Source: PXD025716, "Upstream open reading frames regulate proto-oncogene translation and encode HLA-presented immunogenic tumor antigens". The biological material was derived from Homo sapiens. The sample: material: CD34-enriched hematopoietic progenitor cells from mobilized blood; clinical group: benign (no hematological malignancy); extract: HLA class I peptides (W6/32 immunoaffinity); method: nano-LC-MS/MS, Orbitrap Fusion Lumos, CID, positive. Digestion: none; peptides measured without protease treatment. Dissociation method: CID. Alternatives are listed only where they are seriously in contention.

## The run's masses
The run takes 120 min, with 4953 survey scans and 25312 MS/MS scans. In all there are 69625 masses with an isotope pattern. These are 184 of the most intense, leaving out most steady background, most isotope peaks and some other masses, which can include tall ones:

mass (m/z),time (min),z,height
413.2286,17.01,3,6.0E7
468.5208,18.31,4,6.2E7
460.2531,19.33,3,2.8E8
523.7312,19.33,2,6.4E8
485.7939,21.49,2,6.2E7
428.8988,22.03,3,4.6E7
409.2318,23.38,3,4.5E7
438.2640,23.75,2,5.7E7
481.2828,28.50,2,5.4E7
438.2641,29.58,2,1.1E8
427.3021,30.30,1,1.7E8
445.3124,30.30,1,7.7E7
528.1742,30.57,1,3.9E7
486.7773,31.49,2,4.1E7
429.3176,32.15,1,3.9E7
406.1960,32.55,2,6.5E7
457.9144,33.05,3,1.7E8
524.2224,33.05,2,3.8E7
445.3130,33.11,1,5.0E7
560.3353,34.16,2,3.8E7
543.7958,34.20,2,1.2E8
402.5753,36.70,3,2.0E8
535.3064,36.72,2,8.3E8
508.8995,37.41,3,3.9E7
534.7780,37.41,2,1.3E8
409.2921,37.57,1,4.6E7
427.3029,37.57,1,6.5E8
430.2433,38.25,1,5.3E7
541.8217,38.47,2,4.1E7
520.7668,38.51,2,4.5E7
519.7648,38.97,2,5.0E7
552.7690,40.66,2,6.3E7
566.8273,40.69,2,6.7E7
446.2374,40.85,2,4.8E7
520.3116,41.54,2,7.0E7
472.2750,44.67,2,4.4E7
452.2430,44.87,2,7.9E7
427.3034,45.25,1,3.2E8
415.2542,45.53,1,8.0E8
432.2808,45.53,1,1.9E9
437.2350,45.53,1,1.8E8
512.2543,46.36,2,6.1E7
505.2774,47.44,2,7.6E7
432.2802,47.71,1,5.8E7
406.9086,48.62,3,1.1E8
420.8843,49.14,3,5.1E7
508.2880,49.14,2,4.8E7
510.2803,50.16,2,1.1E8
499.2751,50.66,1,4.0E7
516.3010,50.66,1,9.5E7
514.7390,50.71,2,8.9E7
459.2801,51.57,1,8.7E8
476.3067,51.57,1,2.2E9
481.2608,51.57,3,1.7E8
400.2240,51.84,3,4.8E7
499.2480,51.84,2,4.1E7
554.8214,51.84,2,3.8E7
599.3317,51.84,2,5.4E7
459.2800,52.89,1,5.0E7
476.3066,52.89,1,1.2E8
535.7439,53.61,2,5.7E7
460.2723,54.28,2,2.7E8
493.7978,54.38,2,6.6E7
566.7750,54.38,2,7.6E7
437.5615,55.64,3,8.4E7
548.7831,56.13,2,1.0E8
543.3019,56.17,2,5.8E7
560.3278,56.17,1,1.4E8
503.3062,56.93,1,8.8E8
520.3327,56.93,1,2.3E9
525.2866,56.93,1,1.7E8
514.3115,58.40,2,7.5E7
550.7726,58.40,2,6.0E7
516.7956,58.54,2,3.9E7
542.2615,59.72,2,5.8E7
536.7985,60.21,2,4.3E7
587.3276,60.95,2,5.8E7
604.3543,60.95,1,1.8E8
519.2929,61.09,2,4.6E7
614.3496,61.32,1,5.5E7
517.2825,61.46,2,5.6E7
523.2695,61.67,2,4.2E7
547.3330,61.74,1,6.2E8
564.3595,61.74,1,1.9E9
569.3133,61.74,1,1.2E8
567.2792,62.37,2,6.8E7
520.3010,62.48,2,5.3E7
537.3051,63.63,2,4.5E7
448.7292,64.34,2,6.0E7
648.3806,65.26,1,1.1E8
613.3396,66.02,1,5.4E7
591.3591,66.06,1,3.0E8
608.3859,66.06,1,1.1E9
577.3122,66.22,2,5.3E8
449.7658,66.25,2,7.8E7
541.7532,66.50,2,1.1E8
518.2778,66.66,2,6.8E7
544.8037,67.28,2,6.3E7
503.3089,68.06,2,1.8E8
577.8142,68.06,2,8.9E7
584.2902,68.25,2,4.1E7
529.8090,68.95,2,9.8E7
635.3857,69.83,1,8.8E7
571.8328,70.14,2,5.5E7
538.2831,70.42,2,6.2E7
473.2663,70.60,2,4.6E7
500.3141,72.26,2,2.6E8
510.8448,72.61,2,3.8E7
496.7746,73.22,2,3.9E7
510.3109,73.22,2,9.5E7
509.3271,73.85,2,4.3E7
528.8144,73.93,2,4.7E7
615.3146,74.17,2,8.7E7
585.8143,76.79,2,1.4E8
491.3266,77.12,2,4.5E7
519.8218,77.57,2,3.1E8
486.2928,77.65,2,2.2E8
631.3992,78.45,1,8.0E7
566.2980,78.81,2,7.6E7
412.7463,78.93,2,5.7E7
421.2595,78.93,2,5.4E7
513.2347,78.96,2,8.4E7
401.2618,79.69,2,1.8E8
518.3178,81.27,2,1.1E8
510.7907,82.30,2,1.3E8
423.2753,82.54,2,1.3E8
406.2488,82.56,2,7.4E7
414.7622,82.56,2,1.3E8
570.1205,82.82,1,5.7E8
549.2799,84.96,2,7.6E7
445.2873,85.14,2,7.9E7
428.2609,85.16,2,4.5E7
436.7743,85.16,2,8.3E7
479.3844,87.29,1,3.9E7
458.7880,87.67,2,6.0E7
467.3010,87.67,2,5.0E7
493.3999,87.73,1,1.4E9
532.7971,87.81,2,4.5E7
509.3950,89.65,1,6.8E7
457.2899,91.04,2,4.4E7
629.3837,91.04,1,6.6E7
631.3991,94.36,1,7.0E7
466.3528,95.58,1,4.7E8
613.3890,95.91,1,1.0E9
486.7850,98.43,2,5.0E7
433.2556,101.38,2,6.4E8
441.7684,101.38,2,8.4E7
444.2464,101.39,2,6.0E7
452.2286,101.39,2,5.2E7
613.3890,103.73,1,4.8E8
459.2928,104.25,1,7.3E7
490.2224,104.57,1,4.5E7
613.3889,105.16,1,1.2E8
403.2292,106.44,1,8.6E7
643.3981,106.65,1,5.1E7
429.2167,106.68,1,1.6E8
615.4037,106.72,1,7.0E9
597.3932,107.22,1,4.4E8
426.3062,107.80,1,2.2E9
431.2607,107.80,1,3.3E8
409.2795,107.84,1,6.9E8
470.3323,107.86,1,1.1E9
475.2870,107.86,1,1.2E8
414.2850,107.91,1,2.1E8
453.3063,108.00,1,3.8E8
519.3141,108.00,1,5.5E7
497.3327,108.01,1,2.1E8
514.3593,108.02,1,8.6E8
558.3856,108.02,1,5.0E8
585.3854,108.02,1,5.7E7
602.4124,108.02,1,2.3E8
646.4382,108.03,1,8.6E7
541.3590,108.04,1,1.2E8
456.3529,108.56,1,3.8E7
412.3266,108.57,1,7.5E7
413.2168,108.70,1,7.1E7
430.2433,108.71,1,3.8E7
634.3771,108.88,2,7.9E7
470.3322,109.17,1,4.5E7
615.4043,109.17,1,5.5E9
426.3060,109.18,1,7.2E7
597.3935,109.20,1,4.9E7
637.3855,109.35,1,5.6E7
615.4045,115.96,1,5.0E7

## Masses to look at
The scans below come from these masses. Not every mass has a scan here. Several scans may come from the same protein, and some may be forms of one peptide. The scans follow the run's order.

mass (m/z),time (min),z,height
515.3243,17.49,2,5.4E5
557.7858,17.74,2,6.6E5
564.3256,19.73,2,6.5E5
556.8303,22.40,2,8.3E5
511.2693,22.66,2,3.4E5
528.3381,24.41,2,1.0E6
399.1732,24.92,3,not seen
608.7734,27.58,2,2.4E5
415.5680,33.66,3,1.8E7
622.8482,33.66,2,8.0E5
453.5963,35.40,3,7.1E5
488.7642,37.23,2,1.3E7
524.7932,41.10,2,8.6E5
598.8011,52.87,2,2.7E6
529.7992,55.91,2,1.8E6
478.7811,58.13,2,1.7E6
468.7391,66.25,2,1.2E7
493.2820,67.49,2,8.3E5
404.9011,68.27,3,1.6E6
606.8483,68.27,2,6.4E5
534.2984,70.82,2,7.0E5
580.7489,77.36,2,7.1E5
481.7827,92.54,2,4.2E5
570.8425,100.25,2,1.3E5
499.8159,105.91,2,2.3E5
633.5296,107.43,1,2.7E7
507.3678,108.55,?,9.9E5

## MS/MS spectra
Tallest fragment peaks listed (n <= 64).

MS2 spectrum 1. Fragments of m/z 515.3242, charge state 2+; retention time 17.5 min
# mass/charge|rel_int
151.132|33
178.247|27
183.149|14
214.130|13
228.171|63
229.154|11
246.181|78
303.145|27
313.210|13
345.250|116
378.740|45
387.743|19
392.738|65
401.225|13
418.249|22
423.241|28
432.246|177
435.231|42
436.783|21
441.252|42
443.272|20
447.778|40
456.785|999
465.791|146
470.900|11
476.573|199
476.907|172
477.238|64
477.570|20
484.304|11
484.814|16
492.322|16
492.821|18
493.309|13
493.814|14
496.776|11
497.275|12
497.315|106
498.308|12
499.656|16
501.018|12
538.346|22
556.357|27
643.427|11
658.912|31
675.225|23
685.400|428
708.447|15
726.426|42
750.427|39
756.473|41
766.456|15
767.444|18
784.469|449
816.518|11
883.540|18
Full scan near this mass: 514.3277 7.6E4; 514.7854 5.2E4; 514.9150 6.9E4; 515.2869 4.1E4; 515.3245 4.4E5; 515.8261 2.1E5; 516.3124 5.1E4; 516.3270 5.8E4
Candidate: GRTKLEVKV
How sure: very strong
From: AP-2 complex subunit mu (AP2M1, Q96CW1)
Annotation:
214.130	b2+
228.171	y2-H2O+
229.154	y2-NH3+
246.181	y2+
345.250	y3+
392.738	b7++
443.272	b4+
447.778	b8-H2O++
456.785	b8++
538.346	b5-H2O+
556.357	b5+
685.400	b6+
756.473	a7+
766.456	b7-H2O+
767.444	b7-NH3+
784.469	b7+
816.518	y7+

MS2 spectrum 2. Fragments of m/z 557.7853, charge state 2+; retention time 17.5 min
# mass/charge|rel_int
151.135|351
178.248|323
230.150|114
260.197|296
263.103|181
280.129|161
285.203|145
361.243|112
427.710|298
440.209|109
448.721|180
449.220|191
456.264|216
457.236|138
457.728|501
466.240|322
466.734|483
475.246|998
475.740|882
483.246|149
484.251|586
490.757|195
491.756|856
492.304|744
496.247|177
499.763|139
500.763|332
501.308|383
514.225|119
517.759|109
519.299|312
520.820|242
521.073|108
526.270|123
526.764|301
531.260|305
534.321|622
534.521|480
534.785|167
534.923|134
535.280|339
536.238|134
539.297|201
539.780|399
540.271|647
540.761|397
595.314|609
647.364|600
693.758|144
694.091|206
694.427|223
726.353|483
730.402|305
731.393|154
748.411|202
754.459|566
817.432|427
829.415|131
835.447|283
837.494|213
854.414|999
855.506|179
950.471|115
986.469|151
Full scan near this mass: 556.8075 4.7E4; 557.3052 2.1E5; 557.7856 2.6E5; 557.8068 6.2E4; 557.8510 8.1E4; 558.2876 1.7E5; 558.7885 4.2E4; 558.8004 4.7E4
Candidate: KRFSQTSNF
How sure: very strong
From: Zinc finger protein 623 (ZNF623, O75123)
Annotation:
263.103	y2-NH3+
280.129	y2+
285.203	b2+
466.240	b8-H2O++
466.734	b8-NH3++
475.246	b8++
519.299	b4+
647.364	b5+
730.402	b6-H2O+
748.411	b6+
817.432	b7-H2O+
835.447	b7+
986.469	y8+
Probably co-isolated: ARHMVMQKL [z=2] - y2+ 260.197, b4+ 496.247, b5+ 595.314, b6+ 726.353, b7+ 854.414

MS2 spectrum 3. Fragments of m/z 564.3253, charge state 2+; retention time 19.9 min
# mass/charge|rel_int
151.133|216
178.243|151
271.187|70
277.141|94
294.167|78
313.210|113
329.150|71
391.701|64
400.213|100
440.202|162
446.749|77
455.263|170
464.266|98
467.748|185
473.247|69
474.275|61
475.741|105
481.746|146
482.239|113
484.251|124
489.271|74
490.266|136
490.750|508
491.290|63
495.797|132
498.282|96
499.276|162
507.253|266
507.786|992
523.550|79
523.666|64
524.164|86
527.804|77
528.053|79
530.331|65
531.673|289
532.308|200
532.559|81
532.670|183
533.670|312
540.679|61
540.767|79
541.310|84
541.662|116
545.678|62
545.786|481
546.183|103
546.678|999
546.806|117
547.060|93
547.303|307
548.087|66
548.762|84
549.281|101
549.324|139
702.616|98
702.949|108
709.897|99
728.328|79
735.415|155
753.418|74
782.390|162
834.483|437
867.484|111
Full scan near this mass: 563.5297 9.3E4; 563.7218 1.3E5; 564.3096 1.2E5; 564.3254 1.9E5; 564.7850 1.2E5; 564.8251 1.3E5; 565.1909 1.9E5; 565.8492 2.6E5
Candidate: HRVFVNRSL
How sure: strong
From: Cytosolic purine 5'-nucleotidase (NT5C2, P49902)
Annotation:
277.141	b2-NH3+
294.167	b2+
446.749	b7-NH3++
455.263	b7++
489.271	y4+
490.266	b8-NH3++
495.797	y8++
735.415	y6+
753.418	b6+
834.483	y7+

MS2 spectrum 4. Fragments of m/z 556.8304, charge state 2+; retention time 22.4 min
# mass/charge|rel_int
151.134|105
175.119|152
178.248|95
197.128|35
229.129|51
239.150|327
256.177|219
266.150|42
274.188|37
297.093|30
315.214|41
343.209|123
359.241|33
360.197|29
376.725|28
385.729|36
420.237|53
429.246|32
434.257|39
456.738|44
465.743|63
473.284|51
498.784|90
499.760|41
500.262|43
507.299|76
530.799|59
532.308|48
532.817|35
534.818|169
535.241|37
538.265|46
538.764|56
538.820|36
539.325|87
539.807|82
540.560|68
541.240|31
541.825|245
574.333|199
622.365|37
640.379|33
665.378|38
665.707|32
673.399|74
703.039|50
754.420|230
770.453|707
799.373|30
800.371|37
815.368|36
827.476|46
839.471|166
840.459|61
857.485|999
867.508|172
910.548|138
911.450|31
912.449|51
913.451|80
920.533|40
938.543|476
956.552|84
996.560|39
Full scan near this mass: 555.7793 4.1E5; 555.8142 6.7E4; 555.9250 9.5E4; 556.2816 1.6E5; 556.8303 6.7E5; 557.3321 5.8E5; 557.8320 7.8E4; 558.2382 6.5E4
Candidate: VRSPVTNIAR
How sure: very strong
From: AP-2 complex subunit mu (AP2M1, Q96CW1)
Annotation:
175.119	y1+
197.128	int PV
229.129	y2-NH3+
239.150	b2-NH3+
256.177	b2+
315.214	a3+
343.209	b3+
359.241	y3+
376.725	y7-H2O++
385.729	y7++
420.237	y8-H2O++
429.246	y8++
434.257	b8++
473.284	y4+
498.784	y9-NH3++
507.299	y9++
539.325	b5+
574.333	y5+
622.365	b6-H2O+
640.379	b6+
673.399	y6+
754.420	b7+
770.453	y7+
839.471	y8-H2O+
840.459	y8-NH3+
857.485	y8+
867.508	b8+
910.548	a9+
920.533	b9-H2O+
938.543	b9+
996.560	y9-NH3+

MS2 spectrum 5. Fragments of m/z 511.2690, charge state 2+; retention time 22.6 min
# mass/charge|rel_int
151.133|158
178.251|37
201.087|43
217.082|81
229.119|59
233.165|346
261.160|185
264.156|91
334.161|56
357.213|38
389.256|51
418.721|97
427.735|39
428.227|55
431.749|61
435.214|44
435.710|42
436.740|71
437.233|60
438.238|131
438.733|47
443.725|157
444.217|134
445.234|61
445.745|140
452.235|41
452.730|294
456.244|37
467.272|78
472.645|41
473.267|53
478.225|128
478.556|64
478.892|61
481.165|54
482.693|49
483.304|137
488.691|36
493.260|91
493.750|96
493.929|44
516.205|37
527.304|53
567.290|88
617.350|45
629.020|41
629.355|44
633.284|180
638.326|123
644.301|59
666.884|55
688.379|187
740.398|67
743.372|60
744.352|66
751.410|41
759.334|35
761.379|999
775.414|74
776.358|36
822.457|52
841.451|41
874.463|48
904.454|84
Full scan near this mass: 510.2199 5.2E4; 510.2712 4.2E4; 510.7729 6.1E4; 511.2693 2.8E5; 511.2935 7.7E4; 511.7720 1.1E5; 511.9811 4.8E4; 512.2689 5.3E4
Candidate: FLKNGQSEV
How sure: very strong
From: Dedicator of cytokinesis protein 11 (DOCK11, Q5JSL3)
Annotation:
217.082	int SE
229.119	y2-H2O+
233.165	a2+
261.160	b2+
334.161	y3+
389.256	b3+
428.227	int KNGQ
443.725	b8-H2O++
452.730	b8++
633.284	y6+
688.379	b6+
743.372	y7-H2O+
744.352	y7-NH3+
761.379	y7+
775.414	b7+
874.463	y8+
904.454	b8+

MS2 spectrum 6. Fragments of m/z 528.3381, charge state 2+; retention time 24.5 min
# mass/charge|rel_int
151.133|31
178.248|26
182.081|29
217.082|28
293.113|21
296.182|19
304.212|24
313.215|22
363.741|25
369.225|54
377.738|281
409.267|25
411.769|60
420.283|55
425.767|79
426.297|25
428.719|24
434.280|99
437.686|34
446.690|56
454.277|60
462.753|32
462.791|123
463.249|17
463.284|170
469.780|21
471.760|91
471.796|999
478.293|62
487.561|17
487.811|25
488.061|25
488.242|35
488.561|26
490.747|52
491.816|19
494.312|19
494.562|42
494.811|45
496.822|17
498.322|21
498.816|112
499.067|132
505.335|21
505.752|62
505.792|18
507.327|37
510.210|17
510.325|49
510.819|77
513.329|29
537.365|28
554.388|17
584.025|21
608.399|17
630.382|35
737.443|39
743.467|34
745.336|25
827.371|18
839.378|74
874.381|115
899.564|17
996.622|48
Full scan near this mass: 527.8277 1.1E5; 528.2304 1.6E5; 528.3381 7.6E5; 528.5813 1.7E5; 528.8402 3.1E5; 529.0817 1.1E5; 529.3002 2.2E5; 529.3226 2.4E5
Candidate: RRLKAELGI
How sure: very strong
From: Isopentenyl-diphosphate Delta-isomerase 1 (IDI1, Q13907)
Annotation:
296.182	b2-NH3+
304.212	b5-H2O++
369.225	b6-NH3++
377.738	b6++
409.267	b3-NH3+
425.767	b7-NH3++
426.297	b3+
434.280	b7++
454.277	b8-NH3++
462.791	b8++
537.365	b4-NH3+
554.388	b4+
608.399	b5-NH3+
630.382	y6+
737.443	b6-NH3+
743.467	y7+
899.564	y8+

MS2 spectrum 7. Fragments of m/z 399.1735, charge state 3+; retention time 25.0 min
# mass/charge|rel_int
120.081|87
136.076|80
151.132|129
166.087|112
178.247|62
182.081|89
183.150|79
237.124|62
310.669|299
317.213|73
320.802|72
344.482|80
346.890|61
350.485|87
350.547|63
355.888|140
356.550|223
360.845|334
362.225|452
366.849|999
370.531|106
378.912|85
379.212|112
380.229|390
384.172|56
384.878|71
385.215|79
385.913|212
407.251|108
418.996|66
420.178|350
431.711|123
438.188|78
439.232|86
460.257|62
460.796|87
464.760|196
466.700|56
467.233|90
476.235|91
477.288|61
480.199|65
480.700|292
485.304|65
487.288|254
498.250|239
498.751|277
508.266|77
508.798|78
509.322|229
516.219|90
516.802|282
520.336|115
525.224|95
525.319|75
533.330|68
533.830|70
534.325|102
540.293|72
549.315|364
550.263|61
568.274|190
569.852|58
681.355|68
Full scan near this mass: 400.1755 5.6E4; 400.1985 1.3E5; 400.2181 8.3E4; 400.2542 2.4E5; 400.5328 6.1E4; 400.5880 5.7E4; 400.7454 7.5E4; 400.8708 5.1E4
Candidate: none found

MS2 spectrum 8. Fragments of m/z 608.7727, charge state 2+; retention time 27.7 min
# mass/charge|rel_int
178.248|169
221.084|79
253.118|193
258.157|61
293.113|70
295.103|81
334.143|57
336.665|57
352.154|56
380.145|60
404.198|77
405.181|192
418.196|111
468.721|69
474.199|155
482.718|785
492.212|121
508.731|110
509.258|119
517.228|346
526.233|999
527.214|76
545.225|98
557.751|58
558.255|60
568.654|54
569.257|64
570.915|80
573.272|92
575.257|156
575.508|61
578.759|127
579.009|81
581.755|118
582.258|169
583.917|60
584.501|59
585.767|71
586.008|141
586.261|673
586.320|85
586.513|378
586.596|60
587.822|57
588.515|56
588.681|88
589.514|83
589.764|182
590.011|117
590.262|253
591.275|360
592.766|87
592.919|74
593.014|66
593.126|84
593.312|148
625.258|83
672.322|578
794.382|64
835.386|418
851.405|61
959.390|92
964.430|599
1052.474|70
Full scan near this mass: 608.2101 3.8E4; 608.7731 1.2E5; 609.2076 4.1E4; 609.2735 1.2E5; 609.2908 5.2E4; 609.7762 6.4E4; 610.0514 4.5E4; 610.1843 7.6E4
Candidate: TRHNYYESF
How sure: very strong
From: Bifunctional arginine demethylase and lysyl-hydroxylase JMJD6 (JMJD6, Q6NYC1)
Annotation:
253.118	y2+
258.157	b2+
293.113	int YE
336.665	b5++
380.145	int YES
418.196	b6++
474.199	b7-NH3++
482.718	b7++
509.258	b4+
517.228	b8-H2O++
526.233	b8++
527.214	y4-H2O+
545.225	y4+
558.255	y8++
672.322	b5+
835.386	b6+
959.390	y7+
964.430	b7+

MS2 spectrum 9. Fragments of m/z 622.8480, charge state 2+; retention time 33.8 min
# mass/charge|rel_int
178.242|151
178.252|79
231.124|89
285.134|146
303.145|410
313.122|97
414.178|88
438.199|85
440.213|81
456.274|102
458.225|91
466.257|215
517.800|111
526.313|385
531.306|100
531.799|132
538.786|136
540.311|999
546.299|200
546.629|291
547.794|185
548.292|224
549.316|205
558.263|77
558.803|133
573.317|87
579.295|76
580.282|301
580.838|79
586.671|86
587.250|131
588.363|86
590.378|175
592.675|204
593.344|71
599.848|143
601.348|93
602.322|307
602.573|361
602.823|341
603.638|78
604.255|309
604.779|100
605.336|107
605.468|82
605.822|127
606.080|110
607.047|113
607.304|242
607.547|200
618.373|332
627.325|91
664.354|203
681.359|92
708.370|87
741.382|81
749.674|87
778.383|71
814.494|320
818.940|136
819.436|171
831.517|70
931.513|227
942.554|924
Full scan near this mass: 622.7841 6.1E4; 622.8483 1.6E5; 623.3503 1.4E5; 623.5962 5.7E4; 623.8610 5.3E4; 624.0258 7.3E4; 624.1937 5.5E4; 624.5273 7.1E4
Candidate: KRFSVPVQHF
How sure: very strong
From: Copine-1 (CPNE1, Q99829)
Annotation:
285.134	y2-H2O+
303.145	y2+
414.178	y3-NH3+
531.306	b9-H2O++
531.799	b9-NH3++
540.311	b9++
558.803	y9++
590.378	a5+
601.348	b5-NH3+
618.373	b5+
627.325	y5+
814.494	b7+
942.554	b8+

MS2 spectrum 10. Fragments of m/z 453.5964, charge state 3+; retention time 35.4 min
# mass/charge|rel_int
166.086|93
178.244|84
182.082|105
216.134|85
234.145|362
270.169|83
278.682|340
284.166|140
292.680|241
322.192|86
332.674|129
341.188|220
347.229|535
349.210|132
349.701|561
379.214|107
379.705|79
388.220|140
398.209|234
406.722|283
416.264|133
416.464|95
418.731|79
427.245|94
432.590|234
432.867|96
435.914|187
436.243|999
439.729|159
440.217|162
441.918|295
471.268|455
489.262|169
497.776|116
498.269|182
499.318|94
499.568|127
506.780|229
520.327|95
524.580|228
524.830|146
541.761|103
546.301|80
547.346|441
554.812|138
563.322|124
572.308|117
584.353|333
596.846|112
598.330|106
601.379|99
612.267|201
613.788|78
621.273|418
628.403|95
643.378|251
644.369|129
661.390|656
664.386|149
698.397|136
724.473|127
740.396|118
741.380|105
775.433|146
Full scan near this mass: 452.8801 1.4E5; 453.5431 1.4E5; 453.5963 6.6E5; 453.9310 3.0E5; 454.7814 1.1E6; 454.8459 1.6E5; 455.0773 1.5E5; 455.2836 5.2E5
Candidate: SRLNLNNTVLSK
How sure: very strong
From: Bifunctional glutamate/proline--tRNA ligase (EPRS1, P07814)
Annotation:
216.134	y2-H2O+
234.145	y2+
284.166	b5-NH3++
292.680	b5++
322.192	y6-H2O++
341.188	b6-NH3++
347.229	y3+
349.701	b6++
379.214	y7-H2O++
379.705	y7-NH3++
388.220	y7++
398.209	b7-NH3++
406.722	b7++
436.243	y8-NH3++
471.268	b4+
497.776	b9-H2O++
498.269	b9-NH3++
506.780	b9++
547.346	y5+
554.812	b10-NH3++
563.322	b10++
584.353	b5+
598.330	b11-NH3++
643.378	y6-H2O+
644.369	y6-NH3+
661.390	y6+
698.397	b6+
775.433	y7+

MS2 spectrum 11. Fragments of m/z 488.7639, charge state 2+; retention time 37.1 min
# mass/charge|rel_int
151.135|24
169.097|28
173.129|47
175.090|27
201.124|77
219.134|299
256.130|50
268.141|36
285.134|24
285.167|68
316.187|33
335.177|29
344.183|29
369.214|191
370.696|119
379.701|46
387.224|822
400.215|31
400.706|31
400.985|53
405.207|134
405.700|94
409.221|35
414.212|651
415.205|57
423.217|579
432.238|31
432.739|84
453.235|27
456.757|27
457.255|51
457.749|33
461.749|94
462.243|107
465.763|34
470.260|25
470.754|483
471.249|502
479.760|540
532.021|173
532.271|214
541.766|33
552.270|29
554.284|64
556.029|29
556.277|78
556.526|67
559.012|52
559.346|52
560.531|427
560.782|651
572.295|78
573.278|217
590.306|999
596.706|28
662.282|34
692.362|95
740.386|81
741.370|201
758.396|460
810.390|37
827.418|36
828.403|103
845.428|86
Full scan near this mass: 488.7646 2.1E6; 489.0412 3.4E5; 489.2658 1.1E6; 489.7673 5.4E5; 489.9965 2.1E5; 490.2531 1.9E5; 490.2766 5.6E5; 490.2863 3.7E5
Candidate: QRFGTPASL
How sure: very strong
From: FYN-binding protein 1 (FYB1, O15117)
Annotation:
169.097	int PA
201.124	y2-H2O+
219.134	y2+
256.130	int GTP
268.141	b2-NH3+
285.167	b2+
335.177	b6-H2O++
344.183	b6++
369.214	y4-H2O+
370.696	b7-H2O++
379.701	b7++
387.224	y4+
414.212	b8-H2O++
415.205	b3-NH3+
423.217	b8++
432.238	b3+
462.243	int RFGT
470.260	y5-H2O+
471.249	b4-H2O+
479.760	precursor-H2O++
572.295	b5-H2O+
573.278	b5-NH3+
590.306	b5+
692.362	y7+
740.386	b7-H2O+
741.370	b7-NH3+
758.396	b7+
827.418	b8-H2O+
828.403	b8-NH3+
845.428	b8+

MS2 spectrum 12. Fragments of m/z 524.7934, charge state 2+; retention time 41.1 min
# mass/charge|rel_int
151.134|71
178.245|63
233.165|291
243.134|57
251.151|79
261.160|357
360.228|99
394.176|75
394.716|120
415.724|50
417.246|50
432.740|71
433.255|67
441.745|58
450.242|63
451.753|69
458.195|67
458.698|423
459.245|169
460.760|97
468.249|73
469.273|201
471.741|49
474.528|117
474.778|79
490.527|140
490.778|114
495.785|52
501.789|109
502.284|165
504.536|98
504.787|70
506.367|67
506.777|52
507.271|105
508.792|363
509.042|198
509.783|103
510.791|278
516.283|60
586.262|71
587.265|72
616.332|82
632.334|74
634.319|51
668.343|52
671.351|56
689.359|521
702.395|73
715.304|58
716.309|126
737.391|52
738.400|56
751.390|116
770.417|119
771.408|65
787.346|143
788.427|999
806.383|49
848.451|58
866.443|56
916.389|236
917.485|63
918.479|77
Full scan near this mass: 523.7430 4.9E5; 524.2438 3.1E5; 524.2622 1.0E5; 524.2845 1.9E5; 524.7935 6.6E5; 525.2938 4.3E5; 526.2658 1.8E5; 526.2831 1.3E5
Candidate: IFVGTRENI
How sure: very strong
From: RNA-binding protein FXR2 (FXR2, P51116)
Annotation:
233.165	a2+
261.160	b2+
360.228	b3+
394.716	y7++
417.246	b4+
450.242	b8-H2O++
459.245	b8++
468.249	y8++
516.283	precursor-NH3++
632.334	y5+
671.351	y6-H2O+
689.359	y6+
770.417	y7-H2O+
771.408	y7-NH3+
788.427	y7+
917.485	b8+

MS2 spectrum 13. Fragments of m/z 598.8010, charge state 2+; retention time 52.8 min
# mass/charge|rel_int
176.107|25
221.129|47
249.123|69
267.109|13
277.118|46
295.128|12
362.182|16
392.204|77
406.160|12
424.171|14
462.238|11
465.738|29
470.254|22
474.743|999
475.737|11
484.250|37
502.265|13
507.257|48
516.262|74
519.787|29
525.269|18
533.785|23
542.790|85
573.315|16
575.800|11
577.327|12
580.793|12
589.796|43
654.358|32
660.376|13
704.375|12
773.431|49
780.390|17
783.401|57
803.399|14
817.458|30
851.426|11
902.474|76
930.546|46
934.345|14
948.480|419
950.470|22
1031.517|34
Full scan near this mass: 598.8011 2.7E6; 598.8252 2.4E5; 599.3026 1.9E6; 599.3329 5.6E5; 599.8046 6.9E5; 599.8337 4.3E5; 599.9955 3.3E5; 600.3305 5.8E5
Candidate: FTPARSLEEF
How sure: very strong
From: Mitogen-activated protein kinase 14 (MAPK14, Q16539)
Annotation:
221.129	a2+
249.123	b2+
277.118	y2-H2O+
295.128	y2+
406.160	y3-H2O+
424.171	y3+
465.738	y8-H2O++
474.743	y8++
507.257	b9-H2O++
516.262	b9++
525.269	y9++
573.315	b5+
589.796	precursor-H2O++
654.358	int PARSLE
773.431	b7+
780.390	y6+
851.426	y7+
902.474	b8+
948.480	y8+
1031.517	b9+

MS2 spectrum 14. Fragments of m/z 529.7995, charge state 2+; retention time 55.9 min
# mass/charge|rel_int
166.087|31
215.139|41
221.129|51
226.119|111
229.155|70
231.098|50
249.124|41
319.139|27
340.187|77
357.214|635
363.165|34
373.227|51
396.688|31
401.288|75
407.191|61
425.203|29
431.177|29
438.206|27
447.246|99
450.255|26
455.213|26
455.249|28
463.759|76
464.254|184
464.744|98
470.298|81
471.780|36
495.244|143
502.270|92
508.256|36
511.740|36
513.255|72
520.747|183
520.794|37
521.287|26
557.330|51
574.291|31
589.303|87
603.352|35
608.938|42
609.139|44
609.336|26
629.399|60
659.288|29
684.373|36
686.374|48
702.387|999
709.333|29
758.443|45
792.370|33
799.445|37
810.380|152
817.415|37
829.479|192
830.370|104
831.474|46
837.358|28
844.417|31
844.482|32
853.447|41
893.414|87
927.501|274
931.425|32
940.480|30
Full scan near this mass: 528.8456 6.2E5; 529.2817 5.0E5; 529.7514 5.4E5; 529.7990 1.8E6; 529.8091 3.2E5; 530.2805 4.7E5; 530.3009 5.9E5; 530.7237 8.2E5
Candidate: KIMESLPQI
How sure: very strong
From: Nesprin-2 (SYNE2, Q8WXH0)
Annotation:
226.119	int PQ
340.187	y3-NH3+
357.214	y3+
373.227	b3+
455.249	b8-H2O++
464.254	b8++
470.298	y4+
502.270	b4+
520.794	precursor-H2O++
521.287	precursor-NH3++
557.330	y5+
589.303	b5+
684.373	b6-H2O+
686.374	y6+
702.387	b6+
799.445	b7+
817.415	y7+
927.501	b8+
Probably co-isolated: TFTFSHATF [z=2] - y1+ 166.087, b2+ 249.124, y6+ 709.333, b7+ 792.370, y7+ 810.380, b8+ 893.414

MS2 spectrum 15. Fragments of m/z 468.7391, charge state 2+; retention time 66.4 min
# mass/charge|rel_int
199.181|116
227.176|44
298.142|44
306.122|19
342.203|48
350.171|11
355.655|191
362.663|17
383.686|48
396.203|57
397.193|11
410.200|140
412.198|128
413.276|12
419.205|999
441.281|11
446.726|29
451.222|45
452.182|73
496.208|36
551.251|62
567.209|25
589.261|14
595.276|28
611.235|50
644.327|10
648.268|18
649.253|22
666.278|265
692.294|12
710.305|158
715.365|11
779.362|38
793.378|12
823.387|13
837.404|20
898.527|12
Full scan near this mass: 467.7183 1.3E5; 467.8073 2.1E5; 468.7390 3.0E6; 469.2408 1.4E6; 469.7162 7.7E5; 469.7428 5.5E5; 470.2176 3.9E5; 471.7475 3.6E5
Candidate: LIDGSTLSM
How sure: strong
From: Up-regulator of cell proliferation (URGCP, Q8TCY9)
Annotation:
199.181	a2+
227.176	b2+
342.203	b3+
350.171	y3+
451.222	y4+
595.276	y6+
692.294	y7-H2O+
710.305	y7+
823.387	y8+

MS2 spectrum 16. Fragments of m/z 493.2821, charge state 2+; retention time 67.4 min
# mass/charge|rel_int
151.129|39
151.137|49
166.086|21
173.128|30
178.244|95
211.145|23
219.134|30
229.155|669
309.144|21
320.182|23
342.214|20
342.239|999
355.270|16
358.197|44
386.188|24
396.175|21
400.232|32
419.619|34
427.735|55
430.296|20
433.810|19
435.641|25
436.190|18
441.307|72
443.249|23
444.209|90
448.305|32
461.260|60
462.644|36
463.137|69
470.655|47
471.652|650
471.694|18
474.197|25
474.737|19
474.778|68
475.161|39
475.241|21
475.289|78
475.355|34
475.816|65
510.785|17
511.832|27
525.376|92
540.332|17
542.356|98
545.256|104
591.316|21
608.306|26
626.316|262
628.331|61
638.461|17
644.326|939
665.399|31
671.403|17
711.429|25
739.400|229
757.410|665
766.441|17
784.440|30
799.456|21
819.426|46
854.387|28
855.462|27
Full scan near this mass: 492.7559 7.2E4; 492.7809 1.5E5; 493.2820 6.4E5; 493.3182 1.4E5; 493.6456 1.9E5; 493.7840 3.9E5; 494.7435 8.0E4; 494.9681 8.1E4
Candidate: SVQETVLPI
How sure: very strong
From: Methyl-CpG-binding protein 2 (MECP2, P51608)
Annotation:
211.145	y2-H2O+
229.155	y2+
342.239	y3+
441.307	y4+
443.249	int ETVL
444.209	b4+
542.356	y5+
545.256	b5+
626.316	b6-H2O+
644.326	b6+
671.403	y6+
739.400	b7-H2O+
757.410	b7+
799.456	y7+

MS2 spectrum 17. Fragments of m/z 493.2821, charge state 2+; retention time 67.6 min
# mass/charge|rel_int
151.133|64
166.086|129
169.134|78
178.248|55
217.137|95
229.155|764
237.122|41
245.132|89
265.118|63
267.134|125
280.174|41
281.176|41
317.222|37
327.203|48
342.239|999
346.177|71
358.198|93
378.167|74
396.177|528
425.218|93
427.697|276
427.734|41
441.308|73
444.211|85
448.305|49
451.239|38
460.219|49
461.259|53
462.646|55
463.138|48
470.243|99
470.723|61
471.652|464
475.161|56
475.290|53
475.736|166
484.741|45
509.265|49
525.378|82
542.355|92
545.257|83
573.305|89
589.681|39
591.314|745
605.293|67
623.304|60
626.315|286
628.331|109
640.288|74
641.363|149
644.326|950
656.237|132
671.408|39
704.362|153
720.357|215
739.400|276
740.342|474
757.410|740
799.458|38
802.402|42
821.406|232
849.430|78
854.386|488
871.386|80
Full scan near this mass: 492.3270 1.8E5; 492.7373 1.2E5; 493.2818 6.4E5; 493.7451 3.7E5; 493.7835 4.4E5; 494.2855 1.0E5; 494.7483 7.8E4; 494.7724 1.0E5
Same precursor as scan 16 and at about the same time. Shared peaks include scan 16's b5+, b6+, b7+, y2+, y3+, y4+, y5+ and y7+.
Candidate: SVQETVLPI
How sure: very strong
From: Methyl-CpG-binding protein 2 (MECP2, P51608)
Annotation:
229.155	y2+
342.239	y3+
441.308	y4+
444.211	b4+
542.355	y5+
545.257	b5+
626.315	b6-H2O+
644.326	b6+
739.400	b7-H2O+
757.410	b7+
799.458	y7+

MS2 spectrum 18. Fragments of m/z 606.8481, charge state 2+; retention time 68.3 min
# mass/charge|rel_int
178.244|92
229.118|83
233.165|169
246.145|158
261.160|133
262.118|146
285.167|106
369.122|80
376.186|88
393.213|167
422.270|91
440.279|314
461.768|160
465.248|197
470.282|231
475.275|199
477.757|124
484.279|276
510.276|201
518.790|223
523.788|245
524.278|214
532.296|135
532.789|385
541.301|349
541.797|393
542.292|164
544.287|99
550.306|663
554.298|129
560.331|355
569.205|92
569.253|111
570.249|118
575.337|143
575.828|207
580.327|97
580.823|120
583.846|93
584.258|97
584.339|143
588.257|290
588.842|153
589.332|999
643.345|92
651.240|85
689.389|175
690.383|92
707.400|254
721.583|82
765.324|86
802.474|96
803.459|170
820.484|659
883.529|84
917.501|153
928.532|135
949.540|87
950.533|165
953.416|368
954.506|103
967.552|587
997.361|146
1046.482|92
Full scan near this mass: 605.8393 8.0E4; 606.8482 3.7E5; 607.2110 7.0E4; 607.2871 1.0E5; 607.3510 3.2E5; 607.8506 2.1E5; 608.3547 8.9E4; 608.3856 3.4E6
Candidate: QRFKFLFNL
How sure: very strong
From: Exocyst complex component 2 (EXOC2, Q96KP1)
Annotation:
229.118	y2-NH3+
246.145	y2+
285.167	b2+
376.186	y3-NH3+
393.213	y3+
475.275	b7-H2O++
484.279	b7++
532.296	b8-H2O++
532.789	b8-NH3++
541.301	b8++
560.331	b4+
689.389	b5-H2O+
707.400	b5+
802.474	b6-H2O+
803.459	b6-NH3+
820.484	b6+
928.532	y7+
949.540	b7-H2O+
950.533	b7-NH3+
967.552	b7+

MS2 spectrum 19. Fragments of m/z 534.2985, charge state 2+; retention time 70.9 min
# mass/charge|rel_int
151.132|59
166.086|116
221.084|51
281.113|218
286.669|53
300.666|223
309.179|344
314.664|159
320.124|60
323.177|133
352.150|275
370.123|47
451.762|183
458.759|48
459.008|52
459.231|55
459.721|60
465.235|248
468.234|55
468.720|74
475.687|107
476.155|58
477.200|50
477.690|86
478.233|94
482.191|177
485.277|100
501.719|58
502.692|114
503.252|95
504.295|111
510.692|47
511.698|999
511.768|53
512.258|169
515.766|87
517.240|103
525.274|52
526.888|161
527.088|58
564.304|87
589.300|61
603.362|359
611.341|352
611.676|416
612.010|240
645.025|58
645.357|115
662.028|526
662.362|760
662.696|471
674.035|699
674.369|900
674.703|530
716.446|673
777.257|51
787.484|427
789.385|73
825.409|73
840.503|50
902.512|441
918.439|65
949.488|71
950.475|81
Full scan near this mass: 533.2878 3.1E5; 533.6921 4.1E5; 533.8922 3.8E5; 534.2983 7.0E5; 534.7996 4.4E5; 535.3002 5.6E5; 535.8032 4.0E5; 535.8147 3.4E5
Candidate: SRFIVIADF
How sure: very strong
From: Ribose-5-phosphate isomerase (RPIA, P49247)
Annotation:
166.086	y1+
281.113	y2+
352.150	y3+
451.762	b8++
465.235	y4+
504.295	b4+
564.304	y5+
603.362	b5+
716.446	b6+
787.484	b7+
902.512	b8+

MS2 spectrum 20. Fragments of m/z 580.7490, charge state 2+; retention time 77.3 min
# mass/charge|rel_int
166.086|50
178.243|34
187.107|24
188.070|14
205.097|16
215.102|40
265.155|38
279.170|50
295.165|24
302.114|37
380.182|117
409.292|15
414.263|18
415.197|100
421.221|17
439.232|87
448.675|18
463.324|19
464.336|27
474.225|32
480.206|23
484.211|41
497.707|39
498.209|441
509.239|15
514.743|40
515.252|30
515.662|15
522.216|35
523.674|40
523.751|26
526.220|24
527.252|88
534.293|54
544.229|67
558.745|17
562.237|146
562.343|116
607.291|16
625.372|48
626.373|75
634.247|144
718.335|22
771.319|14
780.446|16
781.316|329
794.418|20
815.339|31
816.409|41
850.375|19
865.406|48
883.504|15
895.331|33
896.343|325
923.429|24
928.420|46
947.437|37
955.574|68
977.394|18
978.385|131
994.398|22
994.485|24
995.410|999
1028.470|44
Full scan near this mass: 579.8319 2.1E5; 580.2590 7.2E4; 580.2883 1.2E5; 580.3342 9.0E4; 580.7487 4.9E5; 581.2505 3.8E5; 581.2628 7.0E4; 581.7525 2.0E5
Candidate: FQNDEFDVF
How sure: very strong
From: Activating signal cointegrator 1 complex subunit 2 (ASCC2, Q9H1I8)
Annotation:
166.086	y1+
187.107	int DV-CO
215.102	int DV
265.155	y2+
380.182	y3+
509.239	y4-H2O+
527.252	y4+
634.247	b5+
771.319	y6+
781.316	b6+
896.343	b7+
977.394	b8-H2O+
978.385	b8-NH3+
995.410	b8+

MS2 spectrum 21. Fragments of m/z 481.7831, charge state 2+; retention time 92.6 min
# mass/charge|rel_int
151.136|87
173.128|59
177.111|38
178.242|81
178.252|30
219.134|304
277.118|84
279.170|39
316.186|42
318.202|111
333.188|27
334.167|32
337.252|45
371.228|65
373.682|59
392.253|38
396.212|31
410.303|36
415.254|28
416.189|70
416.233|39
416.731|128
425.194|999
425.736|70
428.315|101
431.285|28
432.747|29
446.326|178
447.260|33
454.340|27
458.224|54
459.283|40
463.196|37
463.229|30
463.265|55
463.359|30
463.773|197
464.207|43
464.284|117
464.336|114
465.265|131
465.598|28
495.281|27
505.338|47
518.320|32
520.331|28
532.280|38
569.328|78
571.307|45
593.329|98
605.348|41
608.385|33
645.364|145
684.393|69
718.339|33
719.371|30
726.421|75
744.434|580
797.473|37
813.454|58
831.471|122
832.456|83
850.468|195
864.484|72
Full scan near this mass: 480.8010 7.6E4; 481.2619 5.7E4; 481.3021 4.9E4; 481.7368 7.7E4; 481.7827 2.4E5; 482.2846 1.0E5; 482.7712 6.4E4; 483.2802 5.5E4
Candidate: MLLSSLVSL
How sure: very strong
From: Vitamin K epoxide reductase complex subunit 1 (VKORC1, Q9BQB6)
Annotation:
219.134	y2+
318.202	y3+
431.285	y4+
518.320	y5+
532.280	b5+
605.348	y6+
645.364	b6+
726.421	b7-H2O+
744.434	b7+
813.454	b8-H2O+
831.471	b8+

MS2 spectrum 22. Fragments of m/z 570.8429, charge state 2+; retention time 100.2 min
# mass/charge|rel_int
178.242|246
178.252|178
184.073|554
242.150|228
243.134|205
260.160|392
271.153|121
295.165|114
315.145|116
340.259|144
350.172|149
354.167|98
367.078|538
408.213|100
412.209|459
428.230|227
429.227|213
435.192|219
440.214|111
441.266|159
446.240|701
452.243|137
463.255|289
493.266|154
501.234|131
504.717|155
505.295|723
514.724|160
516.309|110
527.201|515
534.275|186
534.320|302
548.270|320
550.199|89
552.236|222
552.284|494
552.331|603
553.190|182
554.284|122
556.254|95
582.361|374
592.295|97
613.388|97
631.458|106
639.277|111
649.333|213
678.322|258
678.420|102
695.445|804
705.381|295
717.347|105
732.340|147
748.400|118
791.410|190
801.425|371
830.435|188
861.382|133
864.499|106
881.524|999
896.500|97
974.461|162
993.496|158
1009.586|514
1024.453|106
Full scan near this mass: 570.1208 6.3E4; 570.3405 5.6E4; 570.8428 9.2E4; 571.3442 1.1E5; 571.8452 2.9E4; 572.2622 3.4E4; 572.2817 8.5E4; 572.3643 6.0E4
Candidate: LLINQLWQL
How sure: very strong
From: Ribosome biogenesis regulatory protein homolog (RRS1, Q15050)
Annotation:
242.150	y2-H2O+
243.134	y2-NH3+
260.160	y2+
340.259	b3+
428.230	y3-H2O+
446.240	y3+
582.361	b5+
678.420	b6-NH3+
695.445	b6+
801.425	y6+
864.499	b7-NH3+
881.524	b7+
1009.586	b8+

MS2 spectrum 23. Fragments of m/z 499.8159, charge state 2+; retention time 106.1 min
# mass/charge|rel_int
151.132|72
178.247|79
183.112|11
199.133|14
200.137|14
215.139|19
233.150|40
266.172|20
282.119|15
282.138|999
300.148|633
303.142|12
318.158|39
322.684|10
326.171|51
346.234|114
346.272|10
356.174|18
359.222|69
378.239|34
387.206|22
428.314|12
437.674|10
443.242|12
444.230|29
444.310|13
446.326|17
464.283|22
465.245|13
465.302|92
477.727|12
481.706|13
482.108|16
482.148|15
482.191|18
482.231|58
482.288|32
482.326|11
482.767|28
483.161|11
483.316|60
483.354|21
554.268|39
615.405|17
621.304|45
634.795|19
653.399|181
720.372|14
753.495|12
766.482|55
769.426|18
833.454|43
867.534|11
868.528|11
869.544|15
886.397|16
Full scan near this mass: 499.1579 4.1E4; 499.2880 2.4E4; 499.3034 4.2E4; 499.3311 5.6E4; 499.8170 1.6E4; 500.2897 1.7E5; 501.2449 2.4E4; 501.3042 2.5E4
Candidate: NLLQALITL
How sure: very weak
Other candidates: VLLQAQLTL [very weak]; LGLVGVNLTL [very weak]
Different peptides fit this precursor.
From: Nesprin-2 (SYNE2, Q8WXH0), if the peptide is right
Annotation, assuming the first:
200.137	a2+
215.139	y2-H2O+
233.150	y2+
346.234	y3+
653.399	b6+
766.482	b7+
867.534	b8+
Probably co-isolated: SAAPFFVLF [z=2] - y3+ 378.239, b6+ 621.304, b7+ 720.372, y6+ 769.426, b8+ 833.454

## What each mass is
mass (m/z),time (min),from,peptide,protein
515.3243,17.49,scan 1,GRTKLEVKV,AP2M1
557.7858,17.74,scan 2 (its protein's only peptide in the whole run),KRFSQTSNF,ZNF623 (rests on one peptide)
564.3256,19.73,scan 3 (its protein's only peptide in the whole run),HRVFVNRSL,NT5C2 (rests on one peptide)
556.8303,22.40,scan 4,VRSPVTNIAR,AP2M1
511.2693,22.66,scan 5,FLKNGQSEV,DOCK11
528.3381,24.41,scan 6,RRLKAELGI,IDI1
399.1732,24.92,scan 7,no label,-
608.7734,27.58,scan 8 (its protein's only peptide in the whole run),TRHNYYESF,JMJD6 (rests on one peptide)
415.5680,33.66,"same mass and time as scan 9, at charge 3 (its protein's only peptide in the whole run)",KRFSVPVQHF,CPNE1 (rests on one peptide)
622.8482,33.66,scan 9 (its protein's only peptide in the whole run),KRFSVPVQHF,CPNE1 (rests on one peptide)
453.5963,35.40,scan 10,SRLNLNNTVLSK,EPRS1
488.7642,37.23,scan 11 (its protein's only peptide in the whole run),QRFGTPASL,FYB1 (rests on one peptide)
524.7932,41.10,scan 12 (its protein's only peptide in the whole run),IFVGTRENI,FXR2 (rests on one peptide)
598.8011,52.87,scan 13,FTPARSLEEF,MAPK14
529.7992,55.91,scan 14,KIMESLPQI,SYNE2
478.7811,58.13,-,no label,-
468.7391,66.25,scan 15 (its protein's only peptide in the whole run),LIDGSTLSM,URGCP (rests on one peptide)
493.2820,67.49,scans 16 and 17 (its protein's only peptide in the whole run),SVQETVLPI,MECP2 (rests on one peptide)
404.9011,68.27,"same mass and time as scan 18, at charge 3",QRFKFLFNL,EXOC2
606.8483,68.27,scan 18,QRFKFLFNL,EXOC2
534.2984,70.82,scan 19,SRFIVIADF,RPIA
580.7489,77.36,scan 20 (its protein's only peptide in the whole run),FQNDEFDVF,ASCC2 (rests on one peptide)
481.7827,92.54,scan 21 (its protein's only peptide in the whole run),MLLSSLVSL,VKORC1 (rests on one peptide)
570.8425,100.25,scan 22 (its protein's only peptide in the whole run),LLINQLWQL,RRS1 (rests on one peptide)
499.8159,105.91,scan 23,NLLQALITL (only a guess),"SYNE2, if the peptide is right"
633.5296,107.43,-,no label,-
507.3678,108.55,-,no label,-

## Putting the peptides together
- Scans 1 and 4: 2 peptides of AP-2 complex subunit mu (AP2M1, Q96CW1). These scans cover residues 43-52 and 297-305 of its 435 residues.